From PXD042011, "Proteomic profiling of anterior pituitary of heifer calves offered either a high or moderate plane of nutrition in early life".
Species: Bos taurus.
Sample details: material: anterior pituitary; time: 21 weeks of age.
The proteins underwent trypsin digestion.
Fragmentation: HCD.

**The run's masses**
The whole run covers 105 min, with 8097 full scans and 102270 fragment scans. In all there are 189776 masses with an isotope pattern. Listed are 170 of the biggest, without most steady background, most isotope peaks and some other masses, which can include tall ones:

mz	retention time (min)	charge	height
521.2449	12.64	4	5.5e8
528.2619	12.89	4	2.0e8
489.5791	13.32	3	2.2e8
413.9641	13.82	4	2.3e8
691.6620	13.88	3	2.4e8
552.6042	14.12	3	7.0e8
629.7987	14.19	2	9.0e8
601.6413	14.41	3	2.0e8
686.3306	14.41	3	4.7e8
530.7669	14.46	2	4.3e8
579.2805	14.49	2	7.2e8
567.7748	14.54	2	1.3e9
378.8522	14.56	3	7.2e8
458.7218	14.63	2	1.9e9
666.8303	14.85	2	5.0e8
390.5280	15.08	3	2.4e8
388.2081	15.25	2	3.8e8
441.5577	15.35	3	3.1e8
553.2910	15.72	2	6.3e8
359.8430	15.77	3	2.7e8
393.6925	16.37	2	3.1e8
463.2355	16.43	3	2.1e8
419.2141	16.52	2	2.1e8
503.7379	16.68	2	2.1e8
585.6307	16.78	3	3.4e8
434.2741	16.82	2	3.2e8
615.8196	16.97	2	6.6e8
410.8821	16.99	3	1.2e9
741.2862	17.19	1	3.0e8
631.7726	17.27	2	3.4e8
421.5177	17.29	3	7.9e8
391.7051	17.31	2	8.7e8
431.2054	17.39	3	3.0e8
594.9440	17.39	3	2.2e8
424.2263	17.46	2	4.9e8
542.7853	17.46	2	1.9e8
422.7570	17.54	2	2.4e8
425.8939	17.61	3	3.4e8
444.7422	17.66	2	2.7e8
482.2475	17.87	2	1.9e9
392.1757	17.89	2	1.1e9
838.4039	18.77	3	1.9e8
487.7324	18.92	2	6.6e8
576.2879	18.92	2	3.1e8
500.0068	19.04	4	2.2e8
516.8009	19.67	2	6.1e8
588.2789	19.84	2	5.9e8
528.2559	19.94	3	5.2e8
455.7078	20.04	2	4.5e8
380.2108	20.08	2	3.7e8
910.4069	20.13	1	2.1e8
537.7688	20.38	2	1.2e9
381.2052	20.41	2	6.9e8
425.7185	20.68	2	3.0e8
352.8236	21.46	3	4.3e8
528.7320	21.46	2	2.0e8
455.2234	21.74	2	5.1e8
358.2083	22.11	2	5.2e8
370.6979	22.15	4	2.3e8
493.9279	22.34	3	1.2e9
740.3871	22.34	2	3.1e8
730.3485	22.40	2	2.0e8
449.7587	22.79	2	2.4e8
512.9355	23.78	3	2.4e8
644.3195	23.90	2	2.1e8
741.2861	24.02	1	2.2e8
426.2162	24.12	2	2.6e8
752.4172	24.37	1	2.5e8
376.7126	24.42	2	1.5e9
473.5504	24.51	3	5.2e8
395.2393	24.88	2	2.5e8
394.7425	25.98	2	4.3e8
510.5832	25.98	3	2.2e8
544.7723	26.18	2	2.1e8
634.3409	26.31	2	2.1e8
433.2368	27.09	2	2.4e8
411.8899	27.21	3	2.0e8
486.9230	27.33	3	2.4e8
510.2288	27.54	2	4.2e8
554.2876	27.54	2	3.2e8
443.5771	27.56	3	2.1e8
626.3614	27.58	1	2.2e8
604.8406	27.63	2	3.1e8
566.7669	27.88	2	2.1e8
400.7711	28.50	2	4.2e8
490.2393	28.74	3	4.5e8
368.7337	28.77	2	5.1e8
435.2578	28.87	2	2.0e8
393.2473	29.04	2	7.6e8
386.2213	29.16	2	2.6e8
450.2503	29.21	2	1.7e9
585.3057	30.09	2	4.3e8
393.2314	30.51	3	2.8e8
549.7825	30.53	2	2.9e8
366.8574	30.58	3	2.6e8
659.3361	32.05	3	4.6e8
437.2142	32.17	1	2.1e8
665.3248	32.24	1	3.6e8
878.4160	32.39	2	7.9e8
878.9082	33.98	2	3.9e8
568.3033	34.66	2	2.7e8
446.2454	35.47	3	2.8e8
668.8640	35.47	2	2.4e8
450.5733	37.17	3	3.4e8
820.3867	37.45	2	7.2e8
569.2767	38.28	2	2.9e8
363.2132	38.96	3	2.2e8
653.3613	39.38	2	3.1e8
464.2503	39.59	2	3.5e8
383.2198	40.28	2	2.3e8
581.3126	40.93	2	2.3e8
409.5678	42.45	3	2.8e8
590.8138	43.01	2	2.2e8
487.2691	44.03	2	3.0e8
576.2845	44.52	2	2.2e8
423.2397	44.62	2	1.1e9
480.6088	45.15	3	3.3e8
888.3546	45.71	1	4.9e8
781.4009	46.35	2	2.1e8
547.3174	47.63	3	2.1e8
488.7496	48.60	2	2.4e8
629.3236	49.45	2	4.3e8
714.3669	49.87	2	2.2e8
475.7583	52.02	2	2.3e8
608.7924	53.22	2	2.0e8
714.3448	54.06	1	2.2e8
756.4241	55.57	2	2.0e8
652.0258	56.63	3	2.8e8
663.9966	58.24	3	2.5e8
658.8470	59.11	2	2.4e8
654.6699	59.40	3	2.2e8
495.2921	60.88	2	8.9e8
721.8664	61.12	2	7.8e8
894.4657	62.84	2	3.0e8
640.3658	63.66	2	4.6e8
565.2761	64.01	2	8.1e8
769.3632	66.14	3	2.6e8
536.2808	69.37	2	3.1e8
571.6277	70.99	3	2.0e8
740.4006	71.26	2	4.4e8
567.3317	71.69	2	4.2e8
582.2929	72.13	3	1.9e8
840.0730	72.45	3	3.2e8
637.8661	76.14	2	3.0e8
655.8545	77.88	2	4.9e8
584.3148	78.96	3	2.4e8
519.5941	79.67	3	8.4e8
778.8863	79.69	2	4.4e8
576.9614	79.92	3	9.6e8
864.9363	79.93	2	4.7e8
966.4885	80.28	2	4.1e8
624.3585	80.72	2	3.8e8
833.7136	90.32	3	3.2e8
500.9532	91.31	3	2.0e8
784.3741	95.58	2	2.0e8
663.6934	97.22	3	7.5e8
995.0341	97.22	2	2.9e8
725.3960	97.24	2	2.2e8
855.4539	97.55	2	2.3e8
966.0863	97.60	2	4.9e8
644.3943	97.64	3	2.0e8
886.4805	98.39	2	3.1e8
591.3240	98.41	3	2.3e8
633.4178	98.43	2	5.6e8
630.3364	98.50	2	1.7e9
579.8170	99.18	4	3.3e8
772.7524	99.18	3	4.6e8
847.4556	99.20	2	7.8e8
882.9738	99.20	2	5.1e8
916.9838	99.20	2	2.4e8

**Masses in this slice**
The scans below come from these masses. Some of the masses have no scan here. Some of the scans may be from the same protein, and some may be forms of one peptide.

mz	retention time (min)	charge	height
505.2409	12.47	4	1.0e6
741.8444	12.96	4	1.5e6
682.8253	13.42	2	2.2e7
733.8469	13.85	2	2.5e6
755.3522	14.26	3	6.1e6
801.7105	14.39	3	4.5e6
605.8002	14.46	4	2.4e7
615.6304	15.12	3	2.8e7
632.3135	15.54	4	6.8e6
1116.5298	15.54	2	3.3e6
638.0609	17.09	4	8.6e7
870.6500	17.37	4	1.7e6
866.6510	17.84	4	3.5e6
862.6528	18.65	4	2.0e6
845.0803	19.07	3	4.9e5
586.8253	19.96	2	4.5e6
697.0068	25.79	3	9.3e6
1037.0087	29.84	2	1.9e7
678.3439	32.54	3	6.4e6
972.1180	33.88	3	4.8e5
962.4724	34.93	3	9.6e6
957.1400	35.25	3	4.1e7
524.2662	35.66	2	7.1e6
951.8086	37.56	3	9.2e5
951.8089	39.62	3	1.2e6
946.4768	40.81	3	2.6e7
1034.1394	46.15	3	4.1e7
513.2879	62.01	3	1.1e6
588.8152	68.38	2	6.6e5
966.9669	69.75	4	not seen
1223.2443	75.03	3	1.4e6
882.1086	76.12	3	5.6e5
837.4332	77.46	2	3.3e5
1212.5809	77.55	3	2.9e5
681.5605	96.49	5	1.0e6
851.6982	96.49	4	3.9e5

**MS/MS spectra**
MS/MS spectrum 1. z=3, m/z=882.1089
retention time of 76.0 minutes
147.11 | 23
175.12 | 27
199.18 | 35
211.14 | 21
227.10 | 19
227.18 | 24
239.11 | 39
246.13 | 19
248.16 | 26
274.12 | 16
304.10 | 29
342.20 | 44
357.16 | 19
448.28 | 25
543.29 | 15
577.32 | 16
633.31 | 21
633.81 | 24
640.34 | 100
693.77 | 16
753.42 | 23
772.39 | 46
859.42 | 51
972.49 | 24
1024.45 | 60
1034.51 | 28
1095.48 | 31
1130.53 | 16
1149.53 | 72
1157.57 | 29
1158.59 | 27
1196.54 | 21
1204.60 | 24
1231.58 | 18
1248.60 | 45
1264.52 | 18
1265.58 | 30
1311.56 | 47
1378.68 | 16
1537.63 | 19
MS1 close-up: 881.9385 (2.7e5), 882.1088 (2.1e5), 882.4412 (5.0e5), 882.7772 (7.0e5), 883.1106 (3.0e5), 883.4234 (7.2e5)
Peak labels: 147.11 y1 +K, 248.16 y2 +T, 448.28 y4 +SI, 577.32 y5 +E, 1034.51 y9, 1149.53 y10 +D, 1248.60 y11 +V, 211.14 b2 +LP, 1231.58 y11-NH3, 633.31 b12-H2O(2+), 1378.68 b13-H2O, 633.81 b12-H2O(2+) 13C
Assignment: LPESFLAHDVSSIVDSNQQESITK, 0.90
Source protein: SPARC-like protein 1 (SPARCL1, Q3SYW7)

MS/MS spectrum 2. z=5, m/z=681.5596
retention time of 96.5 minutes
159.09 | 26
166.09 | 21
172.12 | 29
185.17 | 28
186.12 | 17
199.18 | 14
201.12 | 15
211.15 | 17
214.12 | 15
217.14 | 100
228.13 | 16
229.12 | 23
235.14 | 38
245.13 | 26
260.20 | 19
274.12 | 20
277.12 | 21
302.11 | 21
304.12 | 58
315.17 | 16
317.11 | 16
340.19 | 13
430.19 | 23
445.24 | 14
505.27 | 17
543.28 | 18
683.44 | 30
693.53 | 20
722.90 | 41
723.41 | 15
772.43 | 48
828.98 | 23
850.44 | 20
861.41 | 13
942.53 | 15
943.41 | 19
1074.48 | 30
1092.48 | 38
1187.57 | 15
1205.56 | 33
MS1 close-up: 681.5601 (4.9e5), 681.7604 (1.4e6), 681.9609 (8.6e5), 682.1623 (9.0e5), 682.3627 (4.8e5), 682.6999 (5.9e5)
Peak labels: 260.20 y2 +IK, 683.44 y6, 722.90 y13(2+), 772.43 y14(2+) +V, 828.98 y15(2+) +I, 942.53 y18(2+) +GGI, 245.13 b2 +ML, 1092.48 b9, 1205.56 b10 +I, 1074.48 b9-H2O, 1187.57 b10-H2O, 217.14 a2, 186.12 internal NV-CO, 201.12 internal LD-CO, 211.15 internal PI, 214.12 internal NV, 228.13 internal IN, 229.12 internal LD, 315.17 internal SGGI, 317.11 internal DSGG
Assignment: MLEGPHYYTILDSGGIIVAIEHSSHPINVIK, 0.90
Source protein: Sortilin (SORT1, A0A3Q1MFM8)

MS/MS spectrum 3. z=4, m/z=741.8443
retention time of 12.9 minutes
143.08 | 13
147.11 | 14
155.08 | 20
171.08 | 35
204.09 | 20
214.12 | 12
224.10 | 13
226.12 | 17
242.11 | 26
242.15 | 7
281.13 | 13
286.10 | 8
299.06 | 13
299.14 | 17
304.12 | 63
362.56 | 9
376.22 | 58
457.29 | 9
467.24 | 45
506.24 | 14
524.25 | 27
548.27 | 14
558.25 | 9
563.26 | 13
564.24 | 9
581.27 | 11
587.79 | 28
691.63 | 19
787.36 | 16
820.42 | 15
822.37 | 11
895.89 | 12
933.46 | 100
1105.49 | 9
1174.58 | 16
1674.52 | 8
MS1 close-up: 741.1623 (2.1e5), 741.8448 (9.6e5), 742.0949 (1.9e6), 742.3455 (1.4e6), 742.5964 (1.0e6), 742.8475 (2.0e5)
Peak labels: 147.11 y1 +K, 376.22 y4 +TGA, 548.27 y6 +GD, 820.42 y9 +GSK, 933.46 y10 +P(ox), 467.24 y10(2+), 1174.58 y13 +P(ox)GA, 587.79 y13(2+), 155.08 b2 +GP, 242.11 b3 +S, 299.14 b4 +G, 524.25 b6 +PQ, 581.27 b7 +G, 822.37 b10 +PSG, 1105.49 b13 +P(ox)P(ox)G, 895.89 b20(2+), 224.10 b3-H2O, 281.13 b4-H2O, 506.24 b6-H2O, 563.26 b7-H2O, 564.24 b7-NH3, 214.12 a3, 143.08 internal GP(ox)-CO, 171.08 internal GP(ox), 226.12 internal PQ, 242.15 internal P(ox)K, 558.25 internal P(ox)GSKGD
Assignment: GPSGPQGPSGP(ox)P(ox)GP(ox)KGNSGEP(ox)GAP(ox)GSKGDTGAK, 0.30; alternatively GPSGPQGP(ox)SGPP(ox)GP(ox)KGNSGEP(ox)GAP(ox)GSKGDTGAK, 0.05; alternatively anything else, 0.65
Same sequence; the site is what is uncertain.
Source protein: Collagen alpha-1(I) chain (COL1A1, P02453), if the peptide is right

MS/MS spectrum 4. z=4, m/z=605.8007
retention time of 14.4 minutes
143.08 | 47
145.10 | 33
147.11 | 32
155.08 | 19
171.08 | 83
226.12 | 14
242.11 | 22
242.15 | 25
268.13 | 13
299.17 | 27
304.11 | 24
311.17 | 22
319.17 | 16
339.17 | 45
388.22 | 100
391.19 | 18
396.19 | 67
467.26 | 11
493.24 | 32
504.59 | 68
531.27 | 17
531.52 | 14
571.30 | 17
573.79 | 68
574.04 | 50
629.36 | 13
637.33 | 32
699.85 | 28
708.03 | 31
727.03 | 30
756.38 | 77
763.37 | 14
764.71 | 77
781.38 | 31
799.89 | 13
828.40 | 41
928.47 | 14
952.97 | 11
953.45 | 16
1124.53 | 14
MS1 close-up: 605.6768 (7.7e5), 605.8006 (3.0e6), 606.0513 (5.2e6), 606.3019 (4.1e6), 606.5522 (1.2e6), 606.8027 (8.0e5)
Peak labels: 147.11 y1 +K, 388.22 y4 +P(ox)GA, 629.36 y7 +AGL, 928.47 y10 +P(ox)GE, 571.30 y12(2+) +GR, 699.85 y15(2+) +GEA, 756.38 y16(2+) +P(ox), 504.59 y16(3+), 799.89 y17(2+) +S, 828.40 y18(2+) +G, 708.03 y23(3+), 727.03 y24(3+) +G, 764.71 y25(3+) +P(ox), 573.79 y25(4+), 242.11 b3 +GAP(ox), 396.19 b5 +GP, 143.08 internal P(ox)G-CO, 155.08 internal GP, 171.08 internal P(ox)G, 226.12 internal GPA, 242.15 internal P(ox)K, 268.13 internal P(ox)GP, 299.17 internal GP(ox)K, 339.17 internal AP(ox)GP, 467.26 internal PAGP(ox)K, 574.04 y25(4+) 13C
Assignment: GAP(ox)GPAGP(ox)KGSP(ox)GEAGRP(ox)GEAGLP(ox)GAK, 0.35; alternatively GAP(ox)GP(ox)AGPKGSP(ox)GEAGRP(ox)GEAGLP(ox)GAK, 0.35; alternatively anything else, 0.30
Same sequence; the site is what is uncertain.
Source protein: Collagen alpha-1(I) chain (COL1A1, P02453), if the peptide is right

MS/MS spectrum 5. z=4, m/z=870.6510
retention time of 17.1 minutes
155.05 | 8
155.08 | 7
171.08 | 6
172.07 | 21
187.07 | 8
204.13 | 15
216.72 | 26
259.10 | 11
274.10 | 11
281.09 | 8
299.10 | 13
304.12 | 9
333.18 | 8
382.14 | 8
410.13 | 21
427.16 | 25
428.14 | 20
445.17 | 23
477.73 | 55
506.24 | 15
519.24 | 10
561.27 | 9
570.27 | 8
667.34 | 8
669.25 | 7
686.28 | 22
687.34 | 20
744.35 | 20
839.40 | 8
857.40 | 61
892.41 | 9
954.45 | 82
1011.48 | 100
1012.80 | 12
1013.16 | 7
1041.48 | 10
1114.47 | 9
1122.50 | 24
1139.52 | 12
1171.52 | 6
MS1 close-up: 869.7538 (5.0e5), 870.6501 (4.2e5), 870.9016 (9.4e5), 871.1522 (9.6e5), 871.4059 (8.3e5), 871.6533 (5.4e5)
Peak labels: 204.13 y2 +GK, 333.18 y3 +E, 519.24 y5 +GE, 687.34 y7 +PA, 744.35 y8 +G, 857.40 y9 +P(ox), 954.45 y10 +P, 477.73 y10(2+), 1011.48 y11 +G, 506.24 y11(2+), 1139.52 y12 +Q, 570.27 y12(2+), 172.07 b2 +GN, 259.10 b3 +S, 445.17 b5 +GE, 686.28 b8 +P(ox)GA, 1122.50 y12-NH3, 561.27 y12-H2O(2+), 155.05 b2-NH3, 299.10 b4-NH3, 427.16 b5-H2O, 428.14 b5-NH3, 669.25 b8-NH3, 155.08 internal GP, 171.08 internal P(ox)G, 187.07 internal GE, 274.10 internal SGE
Assignment: GNSGEP(ox)GAP(ox)GSKGDTGAKGEP(ox)GP(ox)TGIQGPP(ox)GPAGEEGK, 0.40; alternatively anything else, 0.60
Source protein: Collagen alpha-1(I) chain (COL1A1, P02453), if the peptide is right

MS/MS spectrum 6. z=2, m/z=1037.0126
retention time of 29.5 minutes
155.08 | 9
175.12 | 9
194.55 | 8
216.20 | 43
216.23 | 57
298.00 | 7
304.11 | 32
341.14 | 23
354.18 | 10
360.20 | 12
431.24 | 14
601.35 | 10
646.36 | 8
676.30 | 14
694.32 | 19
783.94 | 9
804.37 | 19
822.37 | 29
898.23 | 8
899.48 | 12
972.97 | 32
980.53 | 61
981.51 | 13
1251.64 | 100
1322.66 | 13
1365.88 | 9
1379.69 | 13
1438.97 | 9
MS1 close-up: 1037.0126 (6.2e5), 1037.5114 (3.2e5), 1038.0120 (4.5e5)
Peak labels: 175.12 y1 +R, 360.20 y3 +GQ, 431.24 y4 +A, 601.35 y6 +GI, 980.53 y10, 1251.64 y13 +P(ox)GT, 1322.66 y14 +A, 1379.69 y15 +G, 972.97 y22(2+), 354.18 b5, 694.32 b9, 822.37 b11 +GA, 676.30 b9-H2O, 804.37 b11-H2O, 155.08 internal PG, 341.14 internal PGAD
Assignment: GAPGADGPAGAP(ox)GTPGPQGIAGQR, 0.40; alternatively anything else, 0.60
Source protein: Collagen alpha-1(I) chain (COL1A1, P02453), if the peptide is right

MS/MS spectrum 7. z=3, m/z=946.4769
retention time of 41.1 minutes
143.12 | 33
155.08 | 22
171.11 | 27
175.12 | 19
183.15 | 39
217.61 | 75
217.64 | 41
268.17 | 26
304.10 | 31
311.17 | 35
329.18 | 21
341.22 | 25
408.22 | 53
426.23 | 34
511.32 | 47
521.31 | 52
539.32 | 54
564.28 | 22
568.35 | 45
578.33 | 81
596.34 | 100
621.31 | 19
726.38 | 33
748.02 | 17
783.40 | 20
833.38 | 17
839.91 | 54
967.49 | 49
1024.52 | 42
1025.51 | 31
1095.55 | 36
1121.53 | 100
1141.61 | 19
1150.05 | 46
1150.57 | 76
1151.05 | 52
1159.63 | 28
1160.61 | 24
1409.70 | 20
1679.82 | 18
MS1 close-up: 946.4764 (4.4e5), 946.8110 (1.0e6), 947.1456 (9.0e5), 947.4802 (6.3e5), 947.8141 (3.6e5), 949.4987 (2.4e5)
Peak labels: 175.12 y1 +R, 726.38 y8, 783.40 y9 +G, 967.49 y11 +PS, 1024.52 y12 +G, 1095.55 y13 +A, 1409.70 y16 +KGE, 839.91 y19(2+) +PGD, 1121.53 y26(2+), 1150.05 y27(2+) +G, 171.11 b2 +GL, 329.18 b4 +TG, 426.23 b5 +P, 539.32 b6 +I, 596.34 b7 +G, 1159.63 b14, 311.17 b4-H2O, 408.22 b5-H2O, 521.31 b6-H2O, 578.33 b7-H2O, 1141.61 b14-H2O, 143.12 a2, 511.32 a6, 155.08 internal GP, 268.17 internal GPI
Assignment: GLTGPIGPP(ox)GPAGAPGDKGEAGPSGPAGPTGAR, 0.35; alternatively anything else, 0.65
Source protein: Collagen alpha-1(I) chain (COL1A1, P02453), if the peptide is right

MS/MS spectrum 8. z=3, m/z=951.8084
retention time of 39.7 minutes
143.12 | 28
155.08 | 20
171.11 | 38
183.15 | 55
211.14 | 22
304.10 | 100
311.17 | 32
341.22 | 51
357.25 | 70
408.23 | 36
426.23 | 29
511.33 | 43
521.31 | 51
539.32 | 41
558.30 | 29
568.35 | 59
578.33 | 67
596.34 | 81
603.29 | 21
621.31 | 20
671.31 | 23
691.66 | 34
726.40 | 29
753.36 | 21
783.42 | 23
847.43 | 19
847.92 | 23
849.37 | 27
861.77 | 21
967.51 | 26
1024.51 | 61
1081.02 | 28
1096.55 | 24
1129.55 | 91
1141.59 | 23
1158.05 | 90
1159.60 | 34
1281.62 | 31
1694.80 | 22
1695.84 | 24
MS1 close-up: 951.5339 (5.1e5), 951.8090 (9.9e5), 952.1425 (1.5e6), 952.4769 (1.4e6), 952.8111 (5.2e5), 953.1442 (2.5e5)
Peak labels: 558.30 y6, 726.40 y8 +PA, 783.42 y9 +G, 967.51 y11 +PS, 1024.51 y12 +G, 1281.62 y15 +GEA, 1694.80 y19, 847.92 y19(2+), 1081.02 y25(2+), 1129.55 y26(2+) +P, 1158.05 y27(2+) +G, 171.11 b2 +GL, 426.23 b5 +TGP, 539.32 b6 +I, 596.34 b7 +G, 1159.60 b14, 311.17 b4-H2O, 408.23 b5-H2O, 521.31 b6-H2O, 578.33 b7-H2O, 1141.59 b14-H2O, 143.12 a2, 511.33 a6, 155.08 internal GP, 183.15 internal PI-CO, 211.14 internal PI
Assignment: GLTGPIGPP(ox)GPAGAP(ox)GDKGEAGPSGPAGPTGAR, 0.35; alternatively anything else, 0.65
Source protein: Collagen alpha-1(I) chain (COL1A1, P02453), if the peptide is right

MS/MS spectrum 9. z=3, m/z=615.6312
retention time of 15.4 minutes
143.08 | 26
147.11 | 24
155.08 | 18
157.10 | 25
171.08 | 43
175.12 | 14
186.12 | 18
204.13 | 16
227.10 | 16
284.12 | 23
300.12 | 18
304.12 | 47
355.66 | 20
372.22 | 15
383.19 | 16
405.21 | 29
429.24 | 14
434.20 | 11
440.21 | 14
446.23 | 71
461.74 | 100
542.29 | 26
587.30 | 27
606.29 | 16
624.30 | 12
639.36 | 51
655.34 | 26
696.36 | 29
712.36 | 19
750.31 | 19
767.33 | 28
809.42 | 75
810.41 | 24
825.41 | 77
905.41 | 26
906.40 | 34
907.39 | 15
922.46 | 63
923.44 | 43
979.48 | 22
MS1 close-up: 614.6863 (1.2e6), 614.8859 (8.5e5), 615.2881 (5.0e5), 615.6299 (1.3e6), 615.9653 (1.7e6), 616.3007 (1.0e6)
Peak labels: 147.11 y1 +K, 204.13 y2 +G, 372.22 y4 +PA, 429.24 y5 +G, 542.29 y6 +P(ox), 655.34 y7 +P(ox), 712.36 y8 +G, 825.41 y9 +P(ox), 922.46 y10 +P, 461.74 y10(2+), 979.48 y11 +G, 157.10 b2 +VG, 383.19 b4 +P(ox)P(ox), 440.21 b5 +G, 624.30 b7 +PS, 923.44 b11, 186.12 y2-H2O, 606.29 b7-H2O, 905.41 b11-H2O, 906.40 b11-NH3, 143.08 internal GP(ox)-CO, 155.08 internal GP, 171.08 internal GP(ox), 227.10 internal P(ox)P(ox), 284.12 internal GP(ox)P(ox)
Assignment: VGP(ox)P(ox)GPSGNAGPP(ox)GP(ox)P(ox)GPAGK, 0.55; alternatively VGP(ox)P(ox)GPSGNAGP(ox)PGP(ox)P(ox)GPAGK, 0.10; alternatively VGPP(ox)GP(ox)SGNAGPP(ox)GP(ox)P(ox)GPAGK, 0.10; alternatively anything else, 0.25
Same sequence; the site is what is uncertain.
Source protein: Collagen alpha-1(I) chain (COL1A1, P02453), if the peptide is right

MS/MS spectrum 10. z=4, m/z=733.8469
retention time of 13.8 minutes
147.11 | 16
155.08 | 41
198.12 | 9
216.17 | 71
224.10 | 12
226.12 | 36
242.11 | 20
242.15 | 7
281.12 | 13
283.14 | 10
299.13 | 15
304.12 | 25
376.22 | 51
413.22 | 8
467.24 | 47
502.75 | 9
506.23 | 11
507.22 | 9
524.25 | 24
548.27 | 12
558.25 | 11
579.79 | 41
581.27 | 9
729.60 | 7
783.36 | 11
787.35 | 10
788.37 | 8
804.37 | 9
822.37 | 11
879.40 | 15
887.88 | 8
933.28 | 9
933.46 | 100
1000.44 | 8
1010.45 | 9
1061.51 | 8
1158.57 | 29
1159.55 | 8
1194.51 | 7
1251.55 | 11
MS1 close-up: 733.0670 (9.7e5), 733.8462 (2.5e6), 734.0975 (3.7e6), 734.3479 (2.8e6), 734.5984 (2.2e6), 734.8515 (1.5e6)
Peak labels: 147.11 y1 +K, 376.22 y4 +TGA, 548.27 y6 +GD, 933.46 y10, 467.24 y10(2+), 502.75 y11(2+) +A, 1061.51 y12 +G, 1158.57 y13 +P, 579.79 y13(2+), 155.08 b2 +GP, 242.11 b3 +S, 299.13 b4 +G, 524.25 b6 +PQ, 581.27 b7 +G, 822.37 b10 +PSG, 224.10 b3-H2O, 281.12 b4-H2O, 506.23 b6-H2O, 507.22 b6-NH3, 804.37 b10-H2O, 879.40 b20-NH3(2+), 729.60 precursor-NH3(4+), 198.12 internal PQ-CO, 226.12 internal PQ, 283.14 internal GPQ
Assignment: GPSGPQGPSGP(ox)P(ox)GPKGNSGEPGAP(ox)GSKGDTGAK, 0.15; alternatively GPSGPQGPSGPP(ox)GP(ox)KGNSGEPGAP(ox)GSKGDTGAK, 0.15; alternatively anything else, 0.70
Same sequence; the site is what is uncertain.
Source protein: Collagen alpha-1(I) chain (COL1A1, P02453), if the peptide is right

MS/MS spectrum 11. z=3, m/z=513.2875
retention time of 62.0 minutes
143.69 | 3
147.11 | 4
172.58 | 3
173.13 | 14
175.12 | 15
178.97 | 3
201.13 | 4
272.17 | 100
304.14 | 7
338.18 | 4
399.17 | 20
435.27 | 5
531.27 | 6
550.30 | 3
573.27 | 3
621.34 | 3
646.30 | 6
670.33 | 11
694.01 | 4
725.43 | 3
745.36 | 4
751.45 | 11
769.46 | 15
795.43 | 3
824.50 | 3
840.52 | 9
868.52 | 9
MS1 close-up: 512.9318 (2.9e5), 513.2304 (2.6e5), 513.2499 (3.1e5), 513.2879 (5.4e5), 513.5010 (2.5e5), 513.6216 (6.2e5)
Peak labels: 175.12 y1 +R, 272.17 y2 +P, 573.27 y4 +WD, 670.33 y5 +P, 201.13 b2 +SL, 769.46 b7, 868.52 b8 +V, 751.45 b7-H2O, 173.13 a2, 840.52 a8, 399.17 internal PWD
Assignment: SLTRPLTVPWDPR, 0.99
Source protein: Zinc-alpha-2-glycoprotein (AZGP1, Q3ZCH5)

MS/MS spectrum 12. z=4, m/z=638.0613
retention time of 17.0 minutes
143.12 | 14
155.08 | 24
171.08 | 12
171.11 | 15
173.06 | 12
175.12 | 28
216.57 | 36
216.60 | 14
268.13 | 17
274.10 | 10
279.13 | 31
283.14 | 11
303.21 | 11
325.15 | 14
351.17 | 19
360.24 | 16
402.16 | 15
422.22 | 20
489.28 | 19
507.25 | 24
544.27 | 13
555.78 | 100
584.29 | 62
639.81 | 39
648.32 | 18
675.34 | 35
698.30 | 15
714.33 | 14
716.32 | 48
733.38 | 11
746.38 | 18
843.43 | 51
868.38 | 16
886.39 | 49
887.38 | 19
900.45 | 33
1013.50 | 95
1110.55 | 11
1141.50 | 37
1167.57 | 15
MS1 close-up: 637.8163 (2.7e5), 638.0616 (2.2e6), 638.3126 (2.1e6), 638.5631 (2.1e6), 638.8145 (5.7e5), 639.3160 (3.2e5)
Peak labels: 175.12 y1 +R, 303.21 y2 +K, 360.24 y3 +G, 489.28 y4 +E, 675.34 y6 +GE, 746.38 y7 +A, 843.43 y8 +P, 422.22 y8(2+), 900.45 y9 +G, 1013.50 y10 +P(ox), 507.25 y10(2+), 1110.55 y11 +P, 555.78 y11(2+), 1167.57 y12 +G, 584.29 y12(2+), 648.32 y13(2+) +Q, 733.38 y15(2+) +GI, 173.06 b2 +GD, 274.10 b3 +T, 402.16 b5 +GA, 716.32 b8 +KGE, 886.39 b10 +P(ox)G, 639.81 y13-NH3(2+), 868.38 b10-H2O, 143.12 internal GI-CO, 155.08 internal GP, 171.08 internal P(ox)G, 171.11 internal GI, 268.13 internal P(ox)GP, 283.14 internal QGP, 325.15 internal GPP(ox)G
Assignment: GDTGAKGEP(ox)GPTGIQGPP(ox)GPAGEEGKR, 0.75; alternatively anything else, 0.25
Source protein: Collagen alpha-1(I) chain (COL1A1, P02453), if the peptide is right

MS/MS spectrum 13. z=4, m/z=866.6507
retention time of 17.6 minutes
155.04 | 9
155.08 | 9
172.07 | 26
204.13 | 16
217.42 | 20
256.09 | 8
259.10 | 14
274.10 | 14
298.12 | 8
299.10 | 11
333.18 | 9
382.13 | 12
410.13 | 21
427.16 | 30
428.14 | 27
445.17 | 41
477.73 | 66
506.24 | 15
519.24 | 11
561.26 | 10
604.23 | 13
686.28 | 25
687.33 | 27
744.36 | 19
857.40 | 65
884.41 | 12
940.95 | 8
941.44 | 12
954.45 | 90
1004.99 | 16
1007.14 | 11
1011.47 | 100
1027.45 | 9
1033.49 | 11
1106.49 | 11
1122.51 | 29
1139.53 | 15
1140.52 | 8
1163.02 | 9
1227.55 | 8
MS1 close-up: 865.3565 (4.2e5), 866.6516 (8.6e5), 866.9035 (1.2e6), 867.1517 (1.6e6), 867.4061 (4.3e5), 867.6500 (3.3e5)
Peak labels: 204.13 y2 +GK, 333.18 y3 +E, 519.24 y5 +GE, 687.33 y7 +PA, 744.36 y8 +G, 857.40 y9 +P(ox), 954.45 y10 +P, 477.73 y10(2+), 1011.47 y11 +G, 506.24 y11(2+), 1139.53 y12 +Q, 1007.14 y33(3+), 172.07 b2 +GN, 259.10 b3 +S, 445.17 b5 +GE, 686.28 b8 +P(ox)GA, 1027.45 b23(2+), 1106.49 b25(2+) +TG, 1163.02 b26(2+) +I, 1122.51 y12-NH3, 561.26 y12-H2O(2+), 155.04 b2-NH3, 298.12 b4-H2O, 299.10 b4-NH3, 427.16 b5-H2O, 428.14 b5-NH3, 155.08 internal GP, 256.09 internal SGE-H2O, 274.10 internal SGE
Assignment: GNSGEP(ox)GAP(ox)GSKGDTGAKGEP(ox)GPTGIQGPP(ox)GPAGEEGK, 0.35; alternatively anything else, 0.65
Source protein: Collagen alpha-1(I) chain (COL1A1, P02453), if the peptide is right

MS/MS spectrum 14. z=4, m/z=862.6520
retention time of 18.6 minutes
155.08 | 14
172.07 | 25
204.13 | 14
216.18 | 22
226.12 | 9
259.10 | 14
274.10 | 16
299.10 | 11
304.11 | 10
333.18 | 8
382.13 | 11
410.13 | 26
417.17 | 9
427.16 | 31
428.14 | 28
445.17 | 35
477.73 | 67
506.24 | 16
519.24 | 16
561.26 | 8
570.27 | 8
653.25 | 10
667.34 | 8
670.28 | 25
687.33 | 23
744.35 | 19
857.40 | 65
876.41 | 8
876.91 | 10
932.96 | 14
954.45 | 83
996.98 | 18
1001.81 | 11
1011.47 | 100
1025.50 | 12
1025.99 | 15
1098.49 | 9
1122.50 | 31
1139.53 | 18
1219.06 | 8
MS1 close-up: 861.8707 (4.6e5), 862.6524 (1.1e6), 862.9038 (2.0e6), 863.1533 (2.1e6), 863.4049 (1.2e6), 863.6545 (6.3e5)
Peak labels: -
Assignment: no peptide assigned

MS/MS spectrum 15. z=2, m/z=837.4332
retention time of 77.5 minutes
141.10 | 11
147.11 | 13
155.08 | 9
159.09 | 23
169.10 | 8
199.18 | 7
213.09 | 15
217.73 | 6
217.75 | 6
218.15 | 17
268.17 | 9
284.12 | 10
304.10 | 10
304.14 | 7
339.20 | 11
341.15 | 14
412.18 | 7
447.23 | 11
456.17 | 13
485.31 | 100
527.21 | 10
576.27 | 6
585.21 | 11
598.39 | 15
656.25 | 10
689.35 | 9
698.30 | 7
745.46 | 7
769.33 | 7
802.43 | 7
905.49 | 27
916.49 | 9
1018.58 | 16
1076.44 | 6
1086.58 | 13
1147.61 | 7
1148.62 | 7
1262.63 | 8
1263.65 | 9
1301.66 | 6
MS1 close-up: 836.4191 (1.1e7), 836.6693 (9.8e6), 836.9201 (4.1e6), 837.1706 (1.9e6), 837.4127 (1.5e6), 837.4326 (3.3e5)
Peak labels: 447.23 y4, 576.27 y5 +E, 689.35 y6 +L, 802.43 y7 +L, 916.49 y8 +N, 1086.58 y10 +GL, 1301.66 y12 +NT, 169.10 b2-H2O, 159.09 immonium W
Assignment: VSWNTGLNLLEGQSR, 0.99
Source protein: FRAS1-related extracellular matrix protein 1 (FREM1, E1BN52)

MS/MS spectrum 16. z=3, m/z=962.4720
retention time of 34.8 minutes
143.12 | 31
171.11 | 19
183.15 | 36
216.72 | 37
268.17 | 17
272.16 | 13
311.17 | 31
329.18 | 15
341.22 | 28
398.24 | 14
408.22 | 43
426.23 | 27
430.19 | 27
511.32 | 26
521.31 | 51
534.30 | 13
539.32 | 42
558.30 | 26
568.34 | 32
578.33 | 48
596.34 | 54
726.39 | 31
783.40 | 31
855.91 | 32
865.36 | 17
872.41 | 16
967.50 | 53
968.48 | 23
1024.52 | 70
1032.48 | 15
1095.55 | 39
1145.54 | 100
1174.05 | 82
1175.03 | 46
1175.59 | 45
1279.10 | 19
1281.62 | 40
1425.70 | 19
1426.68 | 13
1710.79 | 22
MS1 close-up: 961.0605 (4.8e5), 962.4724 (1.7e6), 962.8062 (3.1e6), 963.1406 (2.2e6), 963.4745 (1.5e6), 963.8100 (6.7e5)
Peak labels: -
Assignment: unassigned

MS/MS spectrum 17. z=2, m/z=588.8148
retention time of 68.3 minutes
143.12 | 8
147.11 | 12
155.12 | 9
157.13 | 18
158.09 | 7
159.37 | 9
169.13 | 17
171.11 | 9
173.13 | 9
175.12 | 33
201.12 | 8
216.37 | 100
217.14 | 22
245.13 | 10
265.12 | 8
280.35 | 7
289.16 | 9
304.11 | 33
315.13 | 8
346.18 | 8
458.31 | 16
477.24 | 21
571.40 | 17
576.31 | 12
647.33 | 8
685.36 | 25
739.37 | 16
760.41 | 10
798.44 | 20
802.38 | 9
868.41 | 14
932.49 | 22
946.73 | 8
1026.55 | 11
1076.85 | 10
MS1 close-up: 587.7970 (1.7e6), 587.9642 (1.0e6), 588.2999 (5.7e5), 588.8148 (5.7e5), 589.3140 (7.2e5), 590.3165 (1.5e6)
Peak labels: 175.12 y1 +R, 289.16 y3 +GG, 647.33 y6 +NML, 760.41 y7 +L, 932.49 y9 +TA, 245.13 b2 +IM, 346.18 b3 +T, 158.09 y1-NH3, 217.14 a2
Assignment: IMTALNMLGGR, 0.99
Source protein: Glucocorticoid receptor (NR3C1, A0A3Q1M7I4)

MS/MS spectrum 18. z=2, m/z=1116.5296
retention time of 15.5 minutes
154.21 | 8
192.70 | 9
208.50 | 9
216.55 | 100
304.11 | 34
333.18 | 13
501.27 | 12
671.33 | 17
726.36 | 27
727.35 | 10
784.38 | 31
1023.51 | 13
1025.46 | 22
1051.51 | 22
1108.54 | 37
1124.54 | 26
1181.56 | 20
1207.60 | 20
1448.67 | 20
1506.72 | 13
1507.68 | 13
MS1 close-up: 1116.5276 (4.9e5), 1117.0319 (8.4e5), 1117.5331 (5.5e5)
Peak labels: 333.18 y3 +GEK, 501.27 y5 +PA, 671.33 y7 +P(ox)G, 784.38 y8 +P(ox), 1051.51 y11 +PP(ox)G, 1108.54 y12 +G, 1207.60 y13 +V, 1506.72 y16 +P(ox)GE, 1023.51 y22(2+), 726.36 b8, 1025.46 b11 +P(ox)GE, 1124.54 b12 +V, 1181.56 b13 +G, 1448.67 b16 +PP(ox)G
Assignment: GETGPAGRP(ox)GEVGPP(ox)GP(ox)P(ox)GPAGEK, 0.35; alternatively anything else, 0.65
Source protein: Collagen alpha-1(I) chain (COL1A1, P02453), if the peptide is right

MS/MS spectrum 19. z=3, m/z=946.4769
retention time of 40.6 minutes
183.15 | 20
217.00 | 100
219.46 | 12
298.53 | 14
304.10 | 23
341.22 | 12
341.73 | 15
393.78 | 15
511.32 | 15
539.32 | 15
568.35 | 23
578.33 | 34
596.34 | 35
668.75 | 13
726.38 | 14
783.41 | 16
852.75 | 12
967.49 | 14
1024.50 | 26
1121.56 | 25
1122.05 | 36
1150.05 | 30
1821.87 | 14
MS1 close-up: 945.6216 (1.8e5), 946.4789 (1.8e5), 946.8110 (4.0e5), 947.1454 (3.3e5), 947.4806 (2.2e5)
Peak labels: 726.38 y8, 783.41 y9 +G, 967.49 y11 +PS, 1024.50 y12 +G, 1121.56 y26(2+), 1150.05 y27(2+) +G, 539.32 b6, 596.34 b7 +G, 578.33 b7-H2O, 511.32 a6
Assignment: GLTGPIGPPGPAGAP(ox)GDKGEAGPSGPAGPTGAR, 0.20; alternatively GLTGPIGPP(ox)GPAGAPGDKGEAGPSGPAGPTGAR, 0.20; alternatively anything else, 0.60
Same sequence; the site is what is uncertain.
Source protein: Collagen alpha-1(I) chain (COL1A1, P02453), if the peptide is right

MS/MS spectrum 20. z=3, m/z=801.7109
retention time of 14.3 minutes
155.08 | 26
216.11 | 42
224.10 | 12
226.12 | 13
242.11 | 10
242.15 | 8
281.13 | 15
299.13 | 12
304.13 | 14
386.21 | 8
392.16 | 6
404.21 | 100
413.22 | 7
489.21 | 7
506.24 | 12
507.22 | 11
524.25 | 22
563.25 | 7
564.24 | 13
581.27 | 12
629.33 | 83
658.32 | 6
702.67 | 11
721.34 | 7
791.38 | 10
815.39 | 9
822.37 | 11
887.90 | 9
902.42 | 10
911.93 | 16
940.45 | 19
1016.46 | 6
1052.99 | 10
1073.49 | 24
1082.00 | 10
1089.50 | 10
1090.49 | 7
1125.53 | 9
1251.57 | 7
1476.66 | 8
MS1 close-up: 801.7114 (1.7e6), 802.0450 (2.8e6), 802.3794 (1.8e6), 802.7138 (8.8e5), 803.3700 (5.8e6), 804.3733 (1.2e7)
Peak labels: 404.21 y4, 629.33 y7 +PGA, 815.39 y9 +GE, 902.42 y10 +S, 1016.46 y11 +N, 1073.49 y12 +G, 791.38 y17(2+), 911.93 y20(2+) +PSG, 940.45 y21(2+) +G, 721.34 y24(3+) +GPQ, 155.08 b2 +GP, 242.11 b3 +S, 299.13 b4 +G, 524.25 b6 +PQ, 581.27 b7 +G, 822.37 b10 +PSG, 1089.50 b13 +PP(ox)G, 887.90 b20(2+), 386.21 y4-H2O, 224.10 b3-H2O, 281.13 b4-H2O, 506.24 b6-H2O, 507.22 b6-NH3, 563.25 b7-H2O, 564.24 b7-NH3, 226.12 internal PQ, 242.15 internal P(ox)K, 413.22 internal P(ox)KGN
Assignment: GPSGPQGPSGPP(ox)GP(ox)KGNSGEPGAP(ox)GSK, 0.50; alternatively GPSGPQGPSGP(ox)P(ox)GPKGNSGEPGAP(ox)GSK, 0.20; alternatively anything else, 0.30
Same sequence; the site is what is uncertain.
Source protein: Collagen alpha-1(I) chain (COL1A1, P02453), if the peptide is right

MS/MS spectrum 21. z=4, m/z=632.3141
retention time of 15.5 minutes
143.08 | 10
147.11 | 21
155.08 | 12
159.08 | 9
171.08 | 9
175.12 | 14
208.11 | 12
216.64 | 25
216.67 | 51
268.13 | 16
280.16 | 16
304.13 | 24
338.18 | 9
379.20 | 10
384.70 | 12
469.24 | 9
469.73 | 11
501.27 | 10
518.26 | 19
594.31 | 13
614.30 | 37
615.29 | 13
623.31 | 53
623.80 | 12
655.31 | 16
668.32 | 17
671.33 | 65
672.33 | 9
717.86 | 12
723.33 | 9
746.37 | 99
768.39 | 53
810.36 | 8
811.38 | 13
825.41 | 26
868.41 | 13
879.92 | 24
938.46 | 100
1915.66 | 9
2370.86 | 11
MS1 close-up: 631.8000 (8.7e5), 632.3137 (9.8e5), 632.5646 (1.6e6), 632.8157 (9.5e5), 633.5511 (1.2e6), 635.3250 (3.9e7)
Peak labels: 147.11 y1 +K, 501.27 y5, 671.33 y7 +P(ox)G, 768.39 y8 +P, 384.70 y8(2+), 825.41 y9 +G, 938.46 y10 +P(ox), 469.73 y10(2+), 518.26 y11(2+) +P, 155.08 b2 +GP, 655.31 b7, 668.32 b14(2+), 717.86 b15(2+) +V, 746.37 b16(2+) +G, 879.92 b19(2+) +PP(ox)G, 143.08 internal P(ox)G-CO, 159.08 internal TG, 171.08 internal P(ox)G, 268.13 internal GPP(ox)
Assignment: GPRGETGPAGRP(ox)GEVGPP(ox)GPP(ox)GPAGEK, 0.35; alternatively anything else, 0.65
Source protein: Collagen alpha-1(I) chain (COL1A1, P02453), if the peptide is right

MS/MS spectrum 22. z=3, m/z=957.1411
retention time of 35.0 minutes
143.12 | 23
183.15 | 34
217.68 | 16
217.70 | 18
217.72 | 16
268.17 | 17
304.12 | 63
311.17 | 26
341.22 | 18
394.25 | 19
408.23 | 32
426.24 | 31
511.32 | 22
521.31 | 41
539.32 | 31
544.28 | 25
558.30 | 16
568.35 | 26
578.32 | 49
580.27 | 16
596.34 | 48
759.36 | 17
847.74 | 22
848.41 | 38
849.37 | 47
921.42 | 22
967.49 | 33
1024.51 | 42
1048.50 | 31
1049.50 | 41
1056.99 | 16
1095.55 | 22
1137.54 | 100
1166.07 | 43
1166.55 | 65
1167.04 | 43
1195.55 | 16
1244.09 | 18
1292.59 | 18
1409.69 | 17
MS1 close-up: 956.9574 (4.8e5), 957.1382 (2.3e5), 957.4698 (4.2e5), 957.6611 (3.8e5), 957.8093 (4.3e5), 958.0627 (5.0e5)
Peak labels: 558.30 y6, 967.49 y11, 1024.51 y12 +G, 1095.55 y13 +A, 1409.69 y16 +KGE, 1137.54 y26(2+), 1166.07 y27(2+) +G, 426.24 b5, 539.32 b6 +I, 596.34 b7 +G, 311.17 b4-H2O, 408.23 b5-H2O, 521.31 b6-H2O, 578.32 b7-H2O, 143.12 a2, 511.32 a6, 568.35 a7, 268.17 internal GPI
Assignment: GLTGPIGP(ox)P(ox)GPAGAP(ox)GDKGEAGPSGPAGPTGAR, 0.15; alternatively GLTGPIGPP(ox)GP(ox)AGAP(ox)GDKGEAGPSGPAGPTGAR, 0.15; alternatively anything else, 0.70
Same sequence; the site is what is uncertain.
Source protein: Collagen alpha-1(I) chain (COL1A1, P02453), if the peptide is right

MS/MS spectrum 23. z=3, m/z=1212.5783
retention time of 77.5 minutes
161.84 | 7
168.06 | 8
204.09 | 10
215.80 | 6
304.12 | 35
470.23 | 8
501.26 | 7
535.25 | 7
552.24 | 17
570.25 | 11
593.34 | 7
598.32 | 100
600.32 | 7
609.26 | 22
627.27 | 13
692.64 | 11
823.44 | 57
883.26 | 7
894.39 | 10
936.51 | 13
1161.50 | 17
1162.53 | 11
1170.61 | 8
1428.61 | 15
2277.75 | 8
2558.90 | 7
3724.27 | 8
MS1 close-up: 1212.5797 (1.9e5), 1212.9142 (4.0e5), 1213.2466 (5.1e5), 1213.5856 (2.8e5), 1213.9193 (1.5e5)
Peak labels: 501.26 y4, 598.32 y5 +P, 823.44 y7 +PQ, 936.51 y8 +L, 1170.61 y10 +SF, 570.25 b7, 627.27 b8 +G, 894.39 b11 +PP(ox)G, 1161.50 b14 +P(ox)PG, 1428.61 b17 +P(ox)PG, 552.24 b7-H2O, 609.26 b8-H2O, 535.25 internal PP(ox)GP(ox)PG
Assignment: TGDAGPAGPP(ox)GP(ox)PGP(ox)PGPPGPPSGGYDLSFLPQPPQEK, 0.10; alternatively TGDAGPAGP(ox)PGPP(ox)GP(ox)PGPPGPPSGGYDLSFLPQPPQEK, 0.10; alternatively TGDAGPAGP(ox)PGP(ox)PGPP(ox)GPPGPPSGGYDLSFLPQPPQEK, 0.10; alternatively anything else, 0.70
Same sequence; the site is what is uncertain.
Source protein: Collagen alpha-1(I) chain (COL1A1, P02453), if the peptide is right

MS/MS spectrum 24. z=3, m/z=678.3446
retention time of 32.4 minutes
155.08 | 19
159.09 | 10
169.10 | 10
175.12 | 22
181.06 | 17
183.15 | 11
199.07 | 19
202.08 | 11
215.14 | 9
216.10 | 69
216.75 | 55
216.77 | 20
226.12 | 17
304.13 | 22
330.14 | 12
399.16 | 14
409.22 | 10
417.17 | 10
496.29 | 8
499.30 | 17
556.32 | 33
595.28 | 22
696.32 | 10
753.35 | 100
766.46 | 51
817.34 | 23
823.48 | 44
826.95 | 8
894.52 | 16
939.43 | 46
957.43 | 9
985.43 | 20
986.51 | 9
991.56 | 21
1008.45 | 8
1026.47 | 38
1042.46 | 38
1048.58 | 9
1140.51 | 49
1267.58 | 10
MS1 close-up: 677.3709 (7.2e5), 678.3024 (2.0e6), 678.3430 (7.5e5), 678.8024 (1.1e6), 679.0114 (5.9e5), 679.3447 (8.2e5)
Peak labels: 175.12 y1 +R, 499.30 y5, 556.32 y6 +G, 766.46 y8 +PI, 823.48 y9 +G, 894.52 y10 +A, 991.56 y11 +P, 496.29 y11(2+), 1048.58 y12 +G, 202.08 b2 +(cam)-SG, 330.14 b6(2+), 817.34 b8 +TG, 985.43 b10 +PA, 1042.46 b11 +G, 1267.58 b14 +PAG, 226.12 internal GPA
Assignment: (cam)-SGDRGETGPAGPAGPIGPVGAR, 0.45; alternatively SGDRGE(cam)TGPAGPAGPIGPVGAR, 0.05; alternatively anything else, 0.50
Same sequence; the site is what is uncertain.
Source protein: Collagen alpha-1(I) chain (COL1A1, P02453), if the peptide is right

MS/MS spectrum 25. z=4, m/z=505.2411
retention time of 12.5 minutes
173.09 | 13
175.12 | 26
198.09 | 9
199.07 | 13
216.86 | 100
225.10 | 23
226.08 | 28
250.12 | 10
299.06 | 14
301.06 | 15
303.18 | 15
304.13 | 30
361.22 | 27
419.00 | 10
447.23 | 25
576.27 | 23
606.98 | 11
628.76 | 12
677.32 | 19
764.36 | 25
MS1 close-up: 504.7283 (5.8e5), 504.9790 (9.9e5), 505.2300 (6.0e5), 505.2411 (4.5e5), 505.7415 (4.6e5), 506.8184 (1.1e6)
Peak labels: 175.12 y1 +R, 447.23 y4 +GNT, 576.27 y5 +E, 677.32 y6 +T, 764.36 y7 +S, 628.76 y11-H2O(2+)
Assignment: KAESSLKEDEHSTEGNTR, 0.90
Source protein: SPARC-like protein 1 (SPARCL1, Q3SYW7)

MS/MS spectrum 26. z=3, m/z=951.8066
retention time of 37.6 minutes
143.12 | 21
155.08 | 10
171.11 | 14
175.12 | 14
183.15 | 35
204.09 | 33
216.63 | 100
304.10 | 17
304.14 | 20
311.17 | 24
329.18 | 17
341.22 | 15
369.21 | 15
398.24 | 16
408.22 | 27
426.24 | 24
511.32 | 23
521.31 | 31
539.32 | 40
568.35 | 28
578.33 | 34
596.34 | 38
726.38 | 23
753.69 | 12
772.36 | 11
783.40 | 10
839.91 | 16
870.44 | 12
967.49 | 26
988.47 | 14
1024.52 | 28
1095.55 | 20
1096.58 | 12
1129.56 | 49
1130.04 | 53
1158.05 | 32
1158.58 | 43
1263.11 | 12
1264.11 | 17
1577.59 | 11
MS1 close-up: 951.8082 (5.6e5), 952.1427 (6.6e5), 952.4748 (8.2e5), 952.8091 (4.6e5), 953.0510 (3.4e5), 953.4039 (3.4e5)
Peak labels: 175.12 y1 +R, 726.38 y8, 783.40 y9 +G, 870.44 y10 +S, 967.49 y11 +P, 1024.52 y12 +G, 1095.55 y13 +A, 839.91 y19(2+), 1129.56 y26(2+), 1158.05 y27(2+) +G, 1263.11 y29(2+) +PI, 171.11 b2 +GL, 329.18 b4 +TG, 426.24 b5 +P, 539.32 b6 +I, 596.34 b7 +G, 311.17 b4-H2O, 408.22 b5-H2O, 521.31 b6-H2O, 578.33 b7-H2O, 143.12 a2, 511.32 a6, 568.35 a7, 155.08 internal GP, 369.21 internal LTGP
Assignment: GLTGPIGP(ox)P(ox)GPAGAPGDKGEAGPSGPAGPTGAR, 0.15; alternatively GLTGPIGPP(ox)GP(ox)AGAPGDKGEAGPSGPAGPTGAR, 0.15; alternatively anything else, 0.70
Same sequence; the site is what is uncertain.
Source protein: Collagen alpha-1(I) chain (COL1A1, P02453), if the peptide is right

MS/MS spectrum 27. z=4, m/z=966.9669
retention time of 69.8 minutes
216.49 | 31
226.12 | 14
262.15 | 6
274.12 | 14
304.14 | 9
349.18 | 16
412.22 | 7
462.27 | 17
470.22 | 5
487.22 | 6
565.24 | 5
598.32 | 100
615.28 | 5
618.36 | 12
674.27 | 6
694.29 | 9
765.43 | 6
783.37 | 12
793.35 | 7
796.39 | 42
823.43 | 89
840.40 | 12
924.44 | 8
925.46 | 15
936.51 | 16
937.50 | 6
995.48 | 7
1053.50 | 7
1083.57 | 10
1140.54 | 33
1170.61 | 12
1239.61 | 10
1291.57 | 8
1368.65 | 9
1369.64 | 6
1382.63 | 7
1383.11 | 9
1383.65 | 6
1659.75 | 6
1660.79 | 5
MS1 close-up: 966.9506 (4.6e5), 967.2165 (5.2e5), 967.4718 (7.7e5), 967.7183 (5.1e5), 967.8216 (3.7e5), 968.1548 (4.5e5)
Peak labels: -
Assignment: none found

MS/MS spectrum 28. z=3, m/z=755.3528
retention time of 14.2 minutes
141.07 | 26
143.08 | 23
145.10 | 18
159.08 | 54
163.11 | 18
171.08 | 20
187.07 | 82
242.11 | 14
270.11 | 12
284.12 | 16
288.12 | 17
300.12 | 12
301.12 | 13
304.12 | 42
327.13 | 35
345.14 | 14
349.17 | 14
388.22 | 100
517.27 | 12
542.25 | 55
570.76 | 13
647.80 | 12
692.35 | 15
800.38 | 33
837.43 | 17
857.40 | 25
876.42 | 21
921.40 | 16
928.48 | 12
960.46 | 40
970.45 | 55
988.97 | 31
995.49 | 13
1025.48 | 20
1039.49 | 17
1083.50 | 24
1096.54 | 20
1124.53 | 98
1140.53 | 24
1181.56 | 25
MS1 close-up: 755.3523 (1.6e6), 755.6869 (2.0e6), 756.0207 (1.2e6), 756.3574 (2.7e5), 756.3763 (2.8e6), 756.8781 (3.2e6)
Peak labels: -
Assignment: no peptide assigned

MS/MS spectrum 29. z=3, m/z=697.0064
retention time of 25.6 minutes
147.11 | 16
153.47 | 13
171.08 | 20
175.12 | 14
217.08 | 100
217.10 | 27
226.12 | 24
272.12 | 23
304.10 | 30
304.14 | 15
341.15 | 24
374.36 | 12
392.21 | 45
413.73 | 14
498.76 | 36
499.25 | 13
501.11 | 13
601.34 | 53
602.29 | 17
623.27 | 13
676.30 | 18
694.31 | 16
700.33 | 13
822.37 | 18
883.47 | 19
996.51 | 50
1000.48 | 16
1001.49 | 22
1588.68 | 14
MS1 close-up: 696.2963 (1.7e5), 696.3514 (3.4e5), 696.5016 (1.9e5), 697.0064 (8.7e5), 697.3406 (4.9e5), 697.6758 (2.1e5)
Peak labels: 175.12 y1 +R, 601.34 y6, 413.73 y8(2+) +PQ, 883.47 y9 +G, 996.51 y10 +P(ox), 498.76 y10(2+), 226.12 b3 +GAP, 623.27 b8, 694.31 b9 +A, 822.37 b11 +GA, 676.30 b9-H2O, 272.12 internal P(ox)GT, 341.15 internal PGAD
Assignment: GAPGADGPAGAP(ox)GTP(ox)GPQGIAGQR, 0.40; alternatively anything else, 0.60
Source protein: Collagen alpha-1(I) chain (COL1A1, P02453), if the peptide is right

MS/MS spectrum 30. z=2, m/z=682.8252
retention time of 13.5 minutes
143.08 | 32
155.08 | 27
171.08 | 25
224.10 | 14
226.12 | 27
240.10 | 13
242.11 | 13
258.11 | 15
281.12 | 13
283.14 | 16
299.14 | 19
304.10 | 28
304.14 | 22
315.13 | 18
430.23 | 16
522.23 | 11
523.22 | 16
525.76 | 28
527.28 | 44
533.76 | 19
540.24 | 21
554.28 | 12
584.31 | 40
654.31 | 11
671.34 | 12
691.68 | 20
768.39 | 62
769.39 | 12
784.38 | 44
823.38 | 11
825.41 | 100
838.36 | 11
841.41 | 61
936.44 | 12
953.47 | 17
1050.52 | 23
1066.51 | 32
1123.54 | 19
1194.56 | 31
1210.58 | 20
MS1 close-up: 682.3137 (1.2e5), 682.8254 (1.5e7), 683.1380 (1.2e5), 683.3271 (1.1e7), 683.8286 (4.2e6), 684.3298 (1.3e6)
Peak labels: 430.23 y4, 527.28 y5 +P, 584.31 y6 +G, 671.34 y7 +S, 768.39 y8 +P, 825.41 y9 +G, 953.47 y10 +Q, 1066.51 y11 +P(ox), 533.76 y11(2+), 1123.54 y12 +G, 1210.58 y13 +S, 654.31 y14(2+) +P, 155.08 b2 +GP, 242.11 b3 +S, 299.14 b4 +G, 540.24 b6 +P(ox)Q, 838.36 b10, 936.44 y10-NH3, 224.10 b3-H2O, 281.12 b4-H2O, 522.23 b6-H2O, 523.22 b6-NH3, 143.08 internal GP(ox)-CO, 171.08 internal GP(ox), 240.10 internal SGP(ox)-H2O, 258.11 internal SGP(ox), 283.14 internal QGP
Assignment: GPSGP(ox)QGPSGPP(ox)GP(ox)K, 0.65; alternatively anything else, 0.35
Source protein: Collagen alpha-1(I) chain (COL1A1, P02453), if the peptide is right

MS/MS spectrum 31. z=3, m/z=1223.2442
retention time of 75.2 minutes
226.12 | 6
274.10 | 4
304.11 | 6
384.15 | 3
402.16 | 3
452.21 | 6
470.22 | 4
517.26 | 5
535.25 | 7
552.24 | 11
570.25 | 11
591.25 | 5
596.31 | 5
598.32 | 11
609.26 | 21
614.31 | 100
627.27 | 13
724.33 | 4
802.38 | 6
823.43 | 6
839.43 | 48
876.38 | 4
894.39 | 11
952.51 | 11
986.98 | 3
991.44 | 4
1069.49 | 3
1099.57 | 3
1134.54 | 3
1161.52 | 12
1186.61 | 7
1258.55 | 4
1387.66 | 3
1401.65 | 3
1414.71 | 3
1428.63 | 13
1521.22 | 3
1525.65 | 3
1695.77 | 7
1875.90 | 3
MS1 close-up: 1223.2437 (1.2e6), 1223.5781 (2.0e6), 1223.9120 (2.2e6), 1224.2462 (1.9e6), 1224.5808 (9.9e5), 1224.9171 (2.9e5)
Peak labels: 598.32 y5, 823.43 y7 +PQ, 1521.22 y30(2+), 274.10 b3 +TGD, 402.16 b5 +AG, 570.25 b7 +PA, 627.27 b8 +G, 724.33 b9 +P, 384.15 b5-H2O, 552.24 b7-H2O, 609.26 b8-H2O, 226.12 internal AGP, 452.21 internal PPQE
Assignment: TGDAGPAGPPGPPGPPGPPGPPSGGYDLS(ph)FLPQPPQEK, 0.40; alternatively TGDAGPAGPPGPPGPPGPPGPPSGGY(ph)DLSFLPQPPQEK, 0.05; alternatively anything else, 0.55
Same sequence; the site is what is uncertain.
Source protein: Collagen alpha-1(I) chain (COL1A1, P02453), if the peptide is right

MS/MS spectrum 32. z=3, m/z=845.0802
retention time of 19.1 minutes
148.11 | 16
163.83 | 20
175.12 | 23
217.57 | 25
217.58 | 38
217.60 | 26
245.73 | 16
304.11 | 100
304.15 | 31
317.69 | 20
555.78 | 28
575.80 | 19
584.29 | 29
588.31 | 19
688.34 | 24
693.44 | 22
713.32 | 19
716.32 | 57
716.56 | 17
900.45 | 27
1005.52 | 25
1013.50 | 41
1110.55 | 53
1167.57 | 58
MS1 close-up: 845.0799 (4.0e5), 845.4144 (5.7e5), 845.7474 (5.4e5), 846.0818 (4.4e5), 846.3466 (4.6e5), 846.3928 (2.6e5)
Peak labels: 175.12 y1 +R, 900.45 y9, 1013.50 y10 +P(ox), 1110.55 y11 +P, 555.78 y11(2+), 1167.57 y12 +G, 584.29 y12(2+), 716.32 b8
Assignment: GDTGAKGEPGPTGIQGPP(ox)GPAGEEGKR, 0.35; alternatively anything else, 0.65
Source protein: Collagen alpha-1(I) chain (COL1A1, P02453), if the peptide is right

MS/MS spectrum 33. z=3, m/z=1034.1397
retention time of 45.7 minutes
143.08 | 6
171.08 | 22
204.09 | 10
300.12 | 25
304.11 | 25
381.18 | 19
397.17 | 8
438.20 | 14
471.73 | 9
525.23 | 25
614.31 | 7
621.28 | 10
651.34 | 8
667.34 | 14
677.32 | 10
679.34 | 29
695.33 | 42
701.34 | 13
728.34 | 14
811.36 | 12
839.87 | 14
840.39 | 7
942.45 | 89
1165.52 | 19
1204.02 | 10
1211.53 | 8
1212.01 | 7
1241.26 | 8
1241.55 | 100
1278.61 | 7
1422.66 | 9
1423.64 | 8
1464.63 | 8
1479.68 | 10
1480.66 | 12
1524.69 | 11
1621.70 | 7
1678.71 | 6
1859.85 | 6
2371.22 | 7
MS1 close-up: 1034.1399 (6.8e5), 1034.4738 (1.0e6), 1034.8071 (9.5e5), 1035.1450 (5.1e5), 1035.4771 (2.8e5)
Peak labels: 614.31 y6, 701.34 y7 +S, 942.45 y10 +P(ox)GA, 471.73 y10(2+), 1241.55 y13 +P(ox)GE, 621.28 y13(2+), 1524.69 y16 +PGE, 811.36 y17(2+) +P, 839.87 y18(2+) +G, 695.33 b8, 1422.66 b15, 1479.68 b16 +G, 1859.85 b20, 677.32 b8-H2O, 667.34 a8, 143.08 internal P(ox)G-CO, 171.08 internal P(ox)G, 300.12 internal GEP(ox), 381.18 internal PPGE, 397.17 internal P(ox)GP(ox)P(ox), 525.23 internal P(ox)GP(ox)P(ox)GA
Assignment: GLP(ox)GP(ox)P(ox)GAP(ox)GPQGFQGPPGEP(ox)GEP(ox)GASGPMGPR, 0.30; alternatively GLP(ox)GPP(ox)GAP(ox)GP(ox)QGFQGPPGEP(ox)GEP(ox)GASGPMGPR, 0.10; alternatively anything else, 0.60
Same sequence; the site is what is uncertain.
Source protein: Collagen alpha-1(I) chain (COL1A1, P02453), if the peptide is right

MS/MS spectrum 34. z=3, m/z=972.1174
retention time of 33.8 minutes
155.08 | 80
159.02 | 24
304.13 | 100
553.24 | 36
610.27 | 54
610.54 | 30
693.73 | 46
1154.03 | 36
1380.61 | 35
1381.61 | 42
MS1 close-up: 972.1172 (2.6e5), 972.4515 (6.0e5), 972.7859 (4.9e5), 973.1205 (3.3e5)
Peak labels: -
Assignment: no confident match

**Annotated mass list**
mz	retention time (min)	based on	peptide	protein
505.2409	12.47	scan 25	KAESSLKEDEHSTEGNTR	SPARCL1
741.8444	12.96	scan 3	GPSGPQGPSGP(ox)P(ox)GP(ox)KGNSGEP(ox)GAP(ox)GSKGDTGAK (only a guess)	COL1A1, if the peptide is right
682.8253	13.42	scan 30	GPSGP(ox)QGPSGPP(ox)GP(ox)K (uncertain)	COL1A1, if the peptide is right
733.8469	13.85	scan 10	GPSGPQGPSGP(ox)P(ox)GPKGNSGEPGAP(ox)GSKGDTGAK (only a guess)	COL1A1, if the peptide is right
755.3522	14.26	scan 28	unknown	-
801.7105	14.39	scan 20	GPSGPQGPSGPP(ox)GP(ox)KGNSGEPGAP(ox)GSK (only a guess)	COL1A1, if the peptide is right
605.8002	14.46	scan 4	GAP(ox)GPAGP(ox)KGSP(ox)GEAGRP(ox)GEAGLP(ox)GAK (only a guess)	COL1A1, if the peptide is right
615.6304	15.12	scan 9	VGP(ox)P(ox)GPSGNAGPP(ox)GP(ox)P(ox)GPAGK (uncertain)	COL1A1, if the peptide is right
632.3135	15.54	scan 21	GPRGETGPAGRP(ox)GEVGPP(ox)GPP(ox)GPAGEK (only a guess)	COL1A1, if the peptide is right
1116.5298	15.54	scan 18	GETGPAGRP(ox)GEVGPP(ox)GP(ox)P(ox)GPAGEK (only a guess)	COL1A1, if the peptide is right
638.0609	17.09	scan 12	GDTGAKGEP(ox)GPTGIQGPP(ox)GPAGEEGKR (uncertain)	COL1A1, if the peptide is right
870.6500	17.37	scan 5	GNSGEP(ox)GAP(ox)GSKGDTGAKGEP(ox)GP(ox)TGIQGPP(ox)GPAGEEGK (only a guess)	COL1A1, if the peptide is right
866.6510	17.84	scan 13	GNSGEP(ox)GAP(ox)GSKGDTGAKGEP(ox)GPTGIQGPP(ox)GPAGEEGK (only a guess)	COL1A1, if the peptide is right
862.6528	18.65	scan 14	unknown	-
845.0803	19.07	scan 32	GDTGAKGEPGPTGIQGPP(ox)GPAGEEGKR (only a guess)	COL1A1, if the peptide is right
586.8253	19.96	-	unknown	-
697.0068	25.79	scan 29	GAPGADGPAGAP(ox)GTP(ox)GPQGIAGQR (only a guess)	COL1A1, if the peptide is right
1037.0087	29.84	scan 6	GAPGADGPAGAP(ox)GTPGPQGIAGQR (only a guess)	COL1A1, if the peptide is right
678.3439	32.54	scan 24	(cam)-SGDRGETGPAGPAGPIGPVGAR (only a guess)	COL1A1, if the peptide is right
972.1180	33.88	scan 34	unknown	-
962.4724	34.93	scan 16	unknown	-
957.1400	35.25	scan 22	GLTGPIGP(ox)P(ox)GPAGAP(ox)GDKGEAGPSGPAGPTGAR (only a guess)	COL1A1, if the peptide is right
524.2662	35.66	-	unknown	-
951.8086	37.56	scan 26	GLTGPIGP(ox)P(ox)GPAGAPGDKGEAGPSGPAGPTGAR (only a guess)	COL1A1, if the peptide is right
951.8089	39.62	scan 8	GLTGPIGPP(ox)GPAGAP(ox)GDKGEAGPSGPAGPTGAR (only a guess)	COL1A1, if the peptide is right
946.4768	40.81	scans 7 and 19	GLTGPIGPP(ox)GPAGAPGDKGEAGPSGPAGPTGAR (only a guess)	COL1A1, if the peptide is right
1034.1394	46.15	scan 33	GLP(ox)GP(ox)P(ox)GAP(ox)GPQGFQGPPGEP(ox)GEP(ox)GASGPMGPR (only a guess)	COL1A1, if the peptide is right
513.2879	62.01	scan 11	SLTRPLTVPWDPR	AZGP1
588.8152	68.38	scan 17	IMTALNMLGGR	NR3C1
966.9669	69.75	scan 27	unknown	-
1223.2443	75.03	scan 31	TGDAGPAGPPGPPGPPGPPGPPSGGYDLS(ph)FLPQPPQEK (only a guess)	COL1A1, if the peptide is right
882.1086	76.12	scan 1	LPESFLAHDVSSIVDSNQQESITK	SPARCL1
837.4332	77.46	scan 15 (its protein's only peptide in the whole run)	VSWNTGLNLLEGQSR	FREM1 (rests on one peptide)
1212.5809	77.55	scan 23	TGDAGPAGPP(ox)GP(ox)PGP(ox)PGPPGPPSGGYDLSFLPQPPQEK (only a guess)	COL1A1, if the peptide is right
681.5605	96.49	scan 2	MLEGPHYYTILDSGGIIVAIEHSSHPINVIK	SORT1
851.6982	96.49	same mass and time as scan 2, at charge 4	MLEGPHYYTILDSGGIIVAIEHSSHPINVIK	SORT1

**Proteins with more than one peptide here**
- Scans 1 and 25: 2 peptides of SPARC-like protein 1 (SPARCL1, Q3SYW7). These scans cover residues 141-164 and 399-416 of its 654 residues.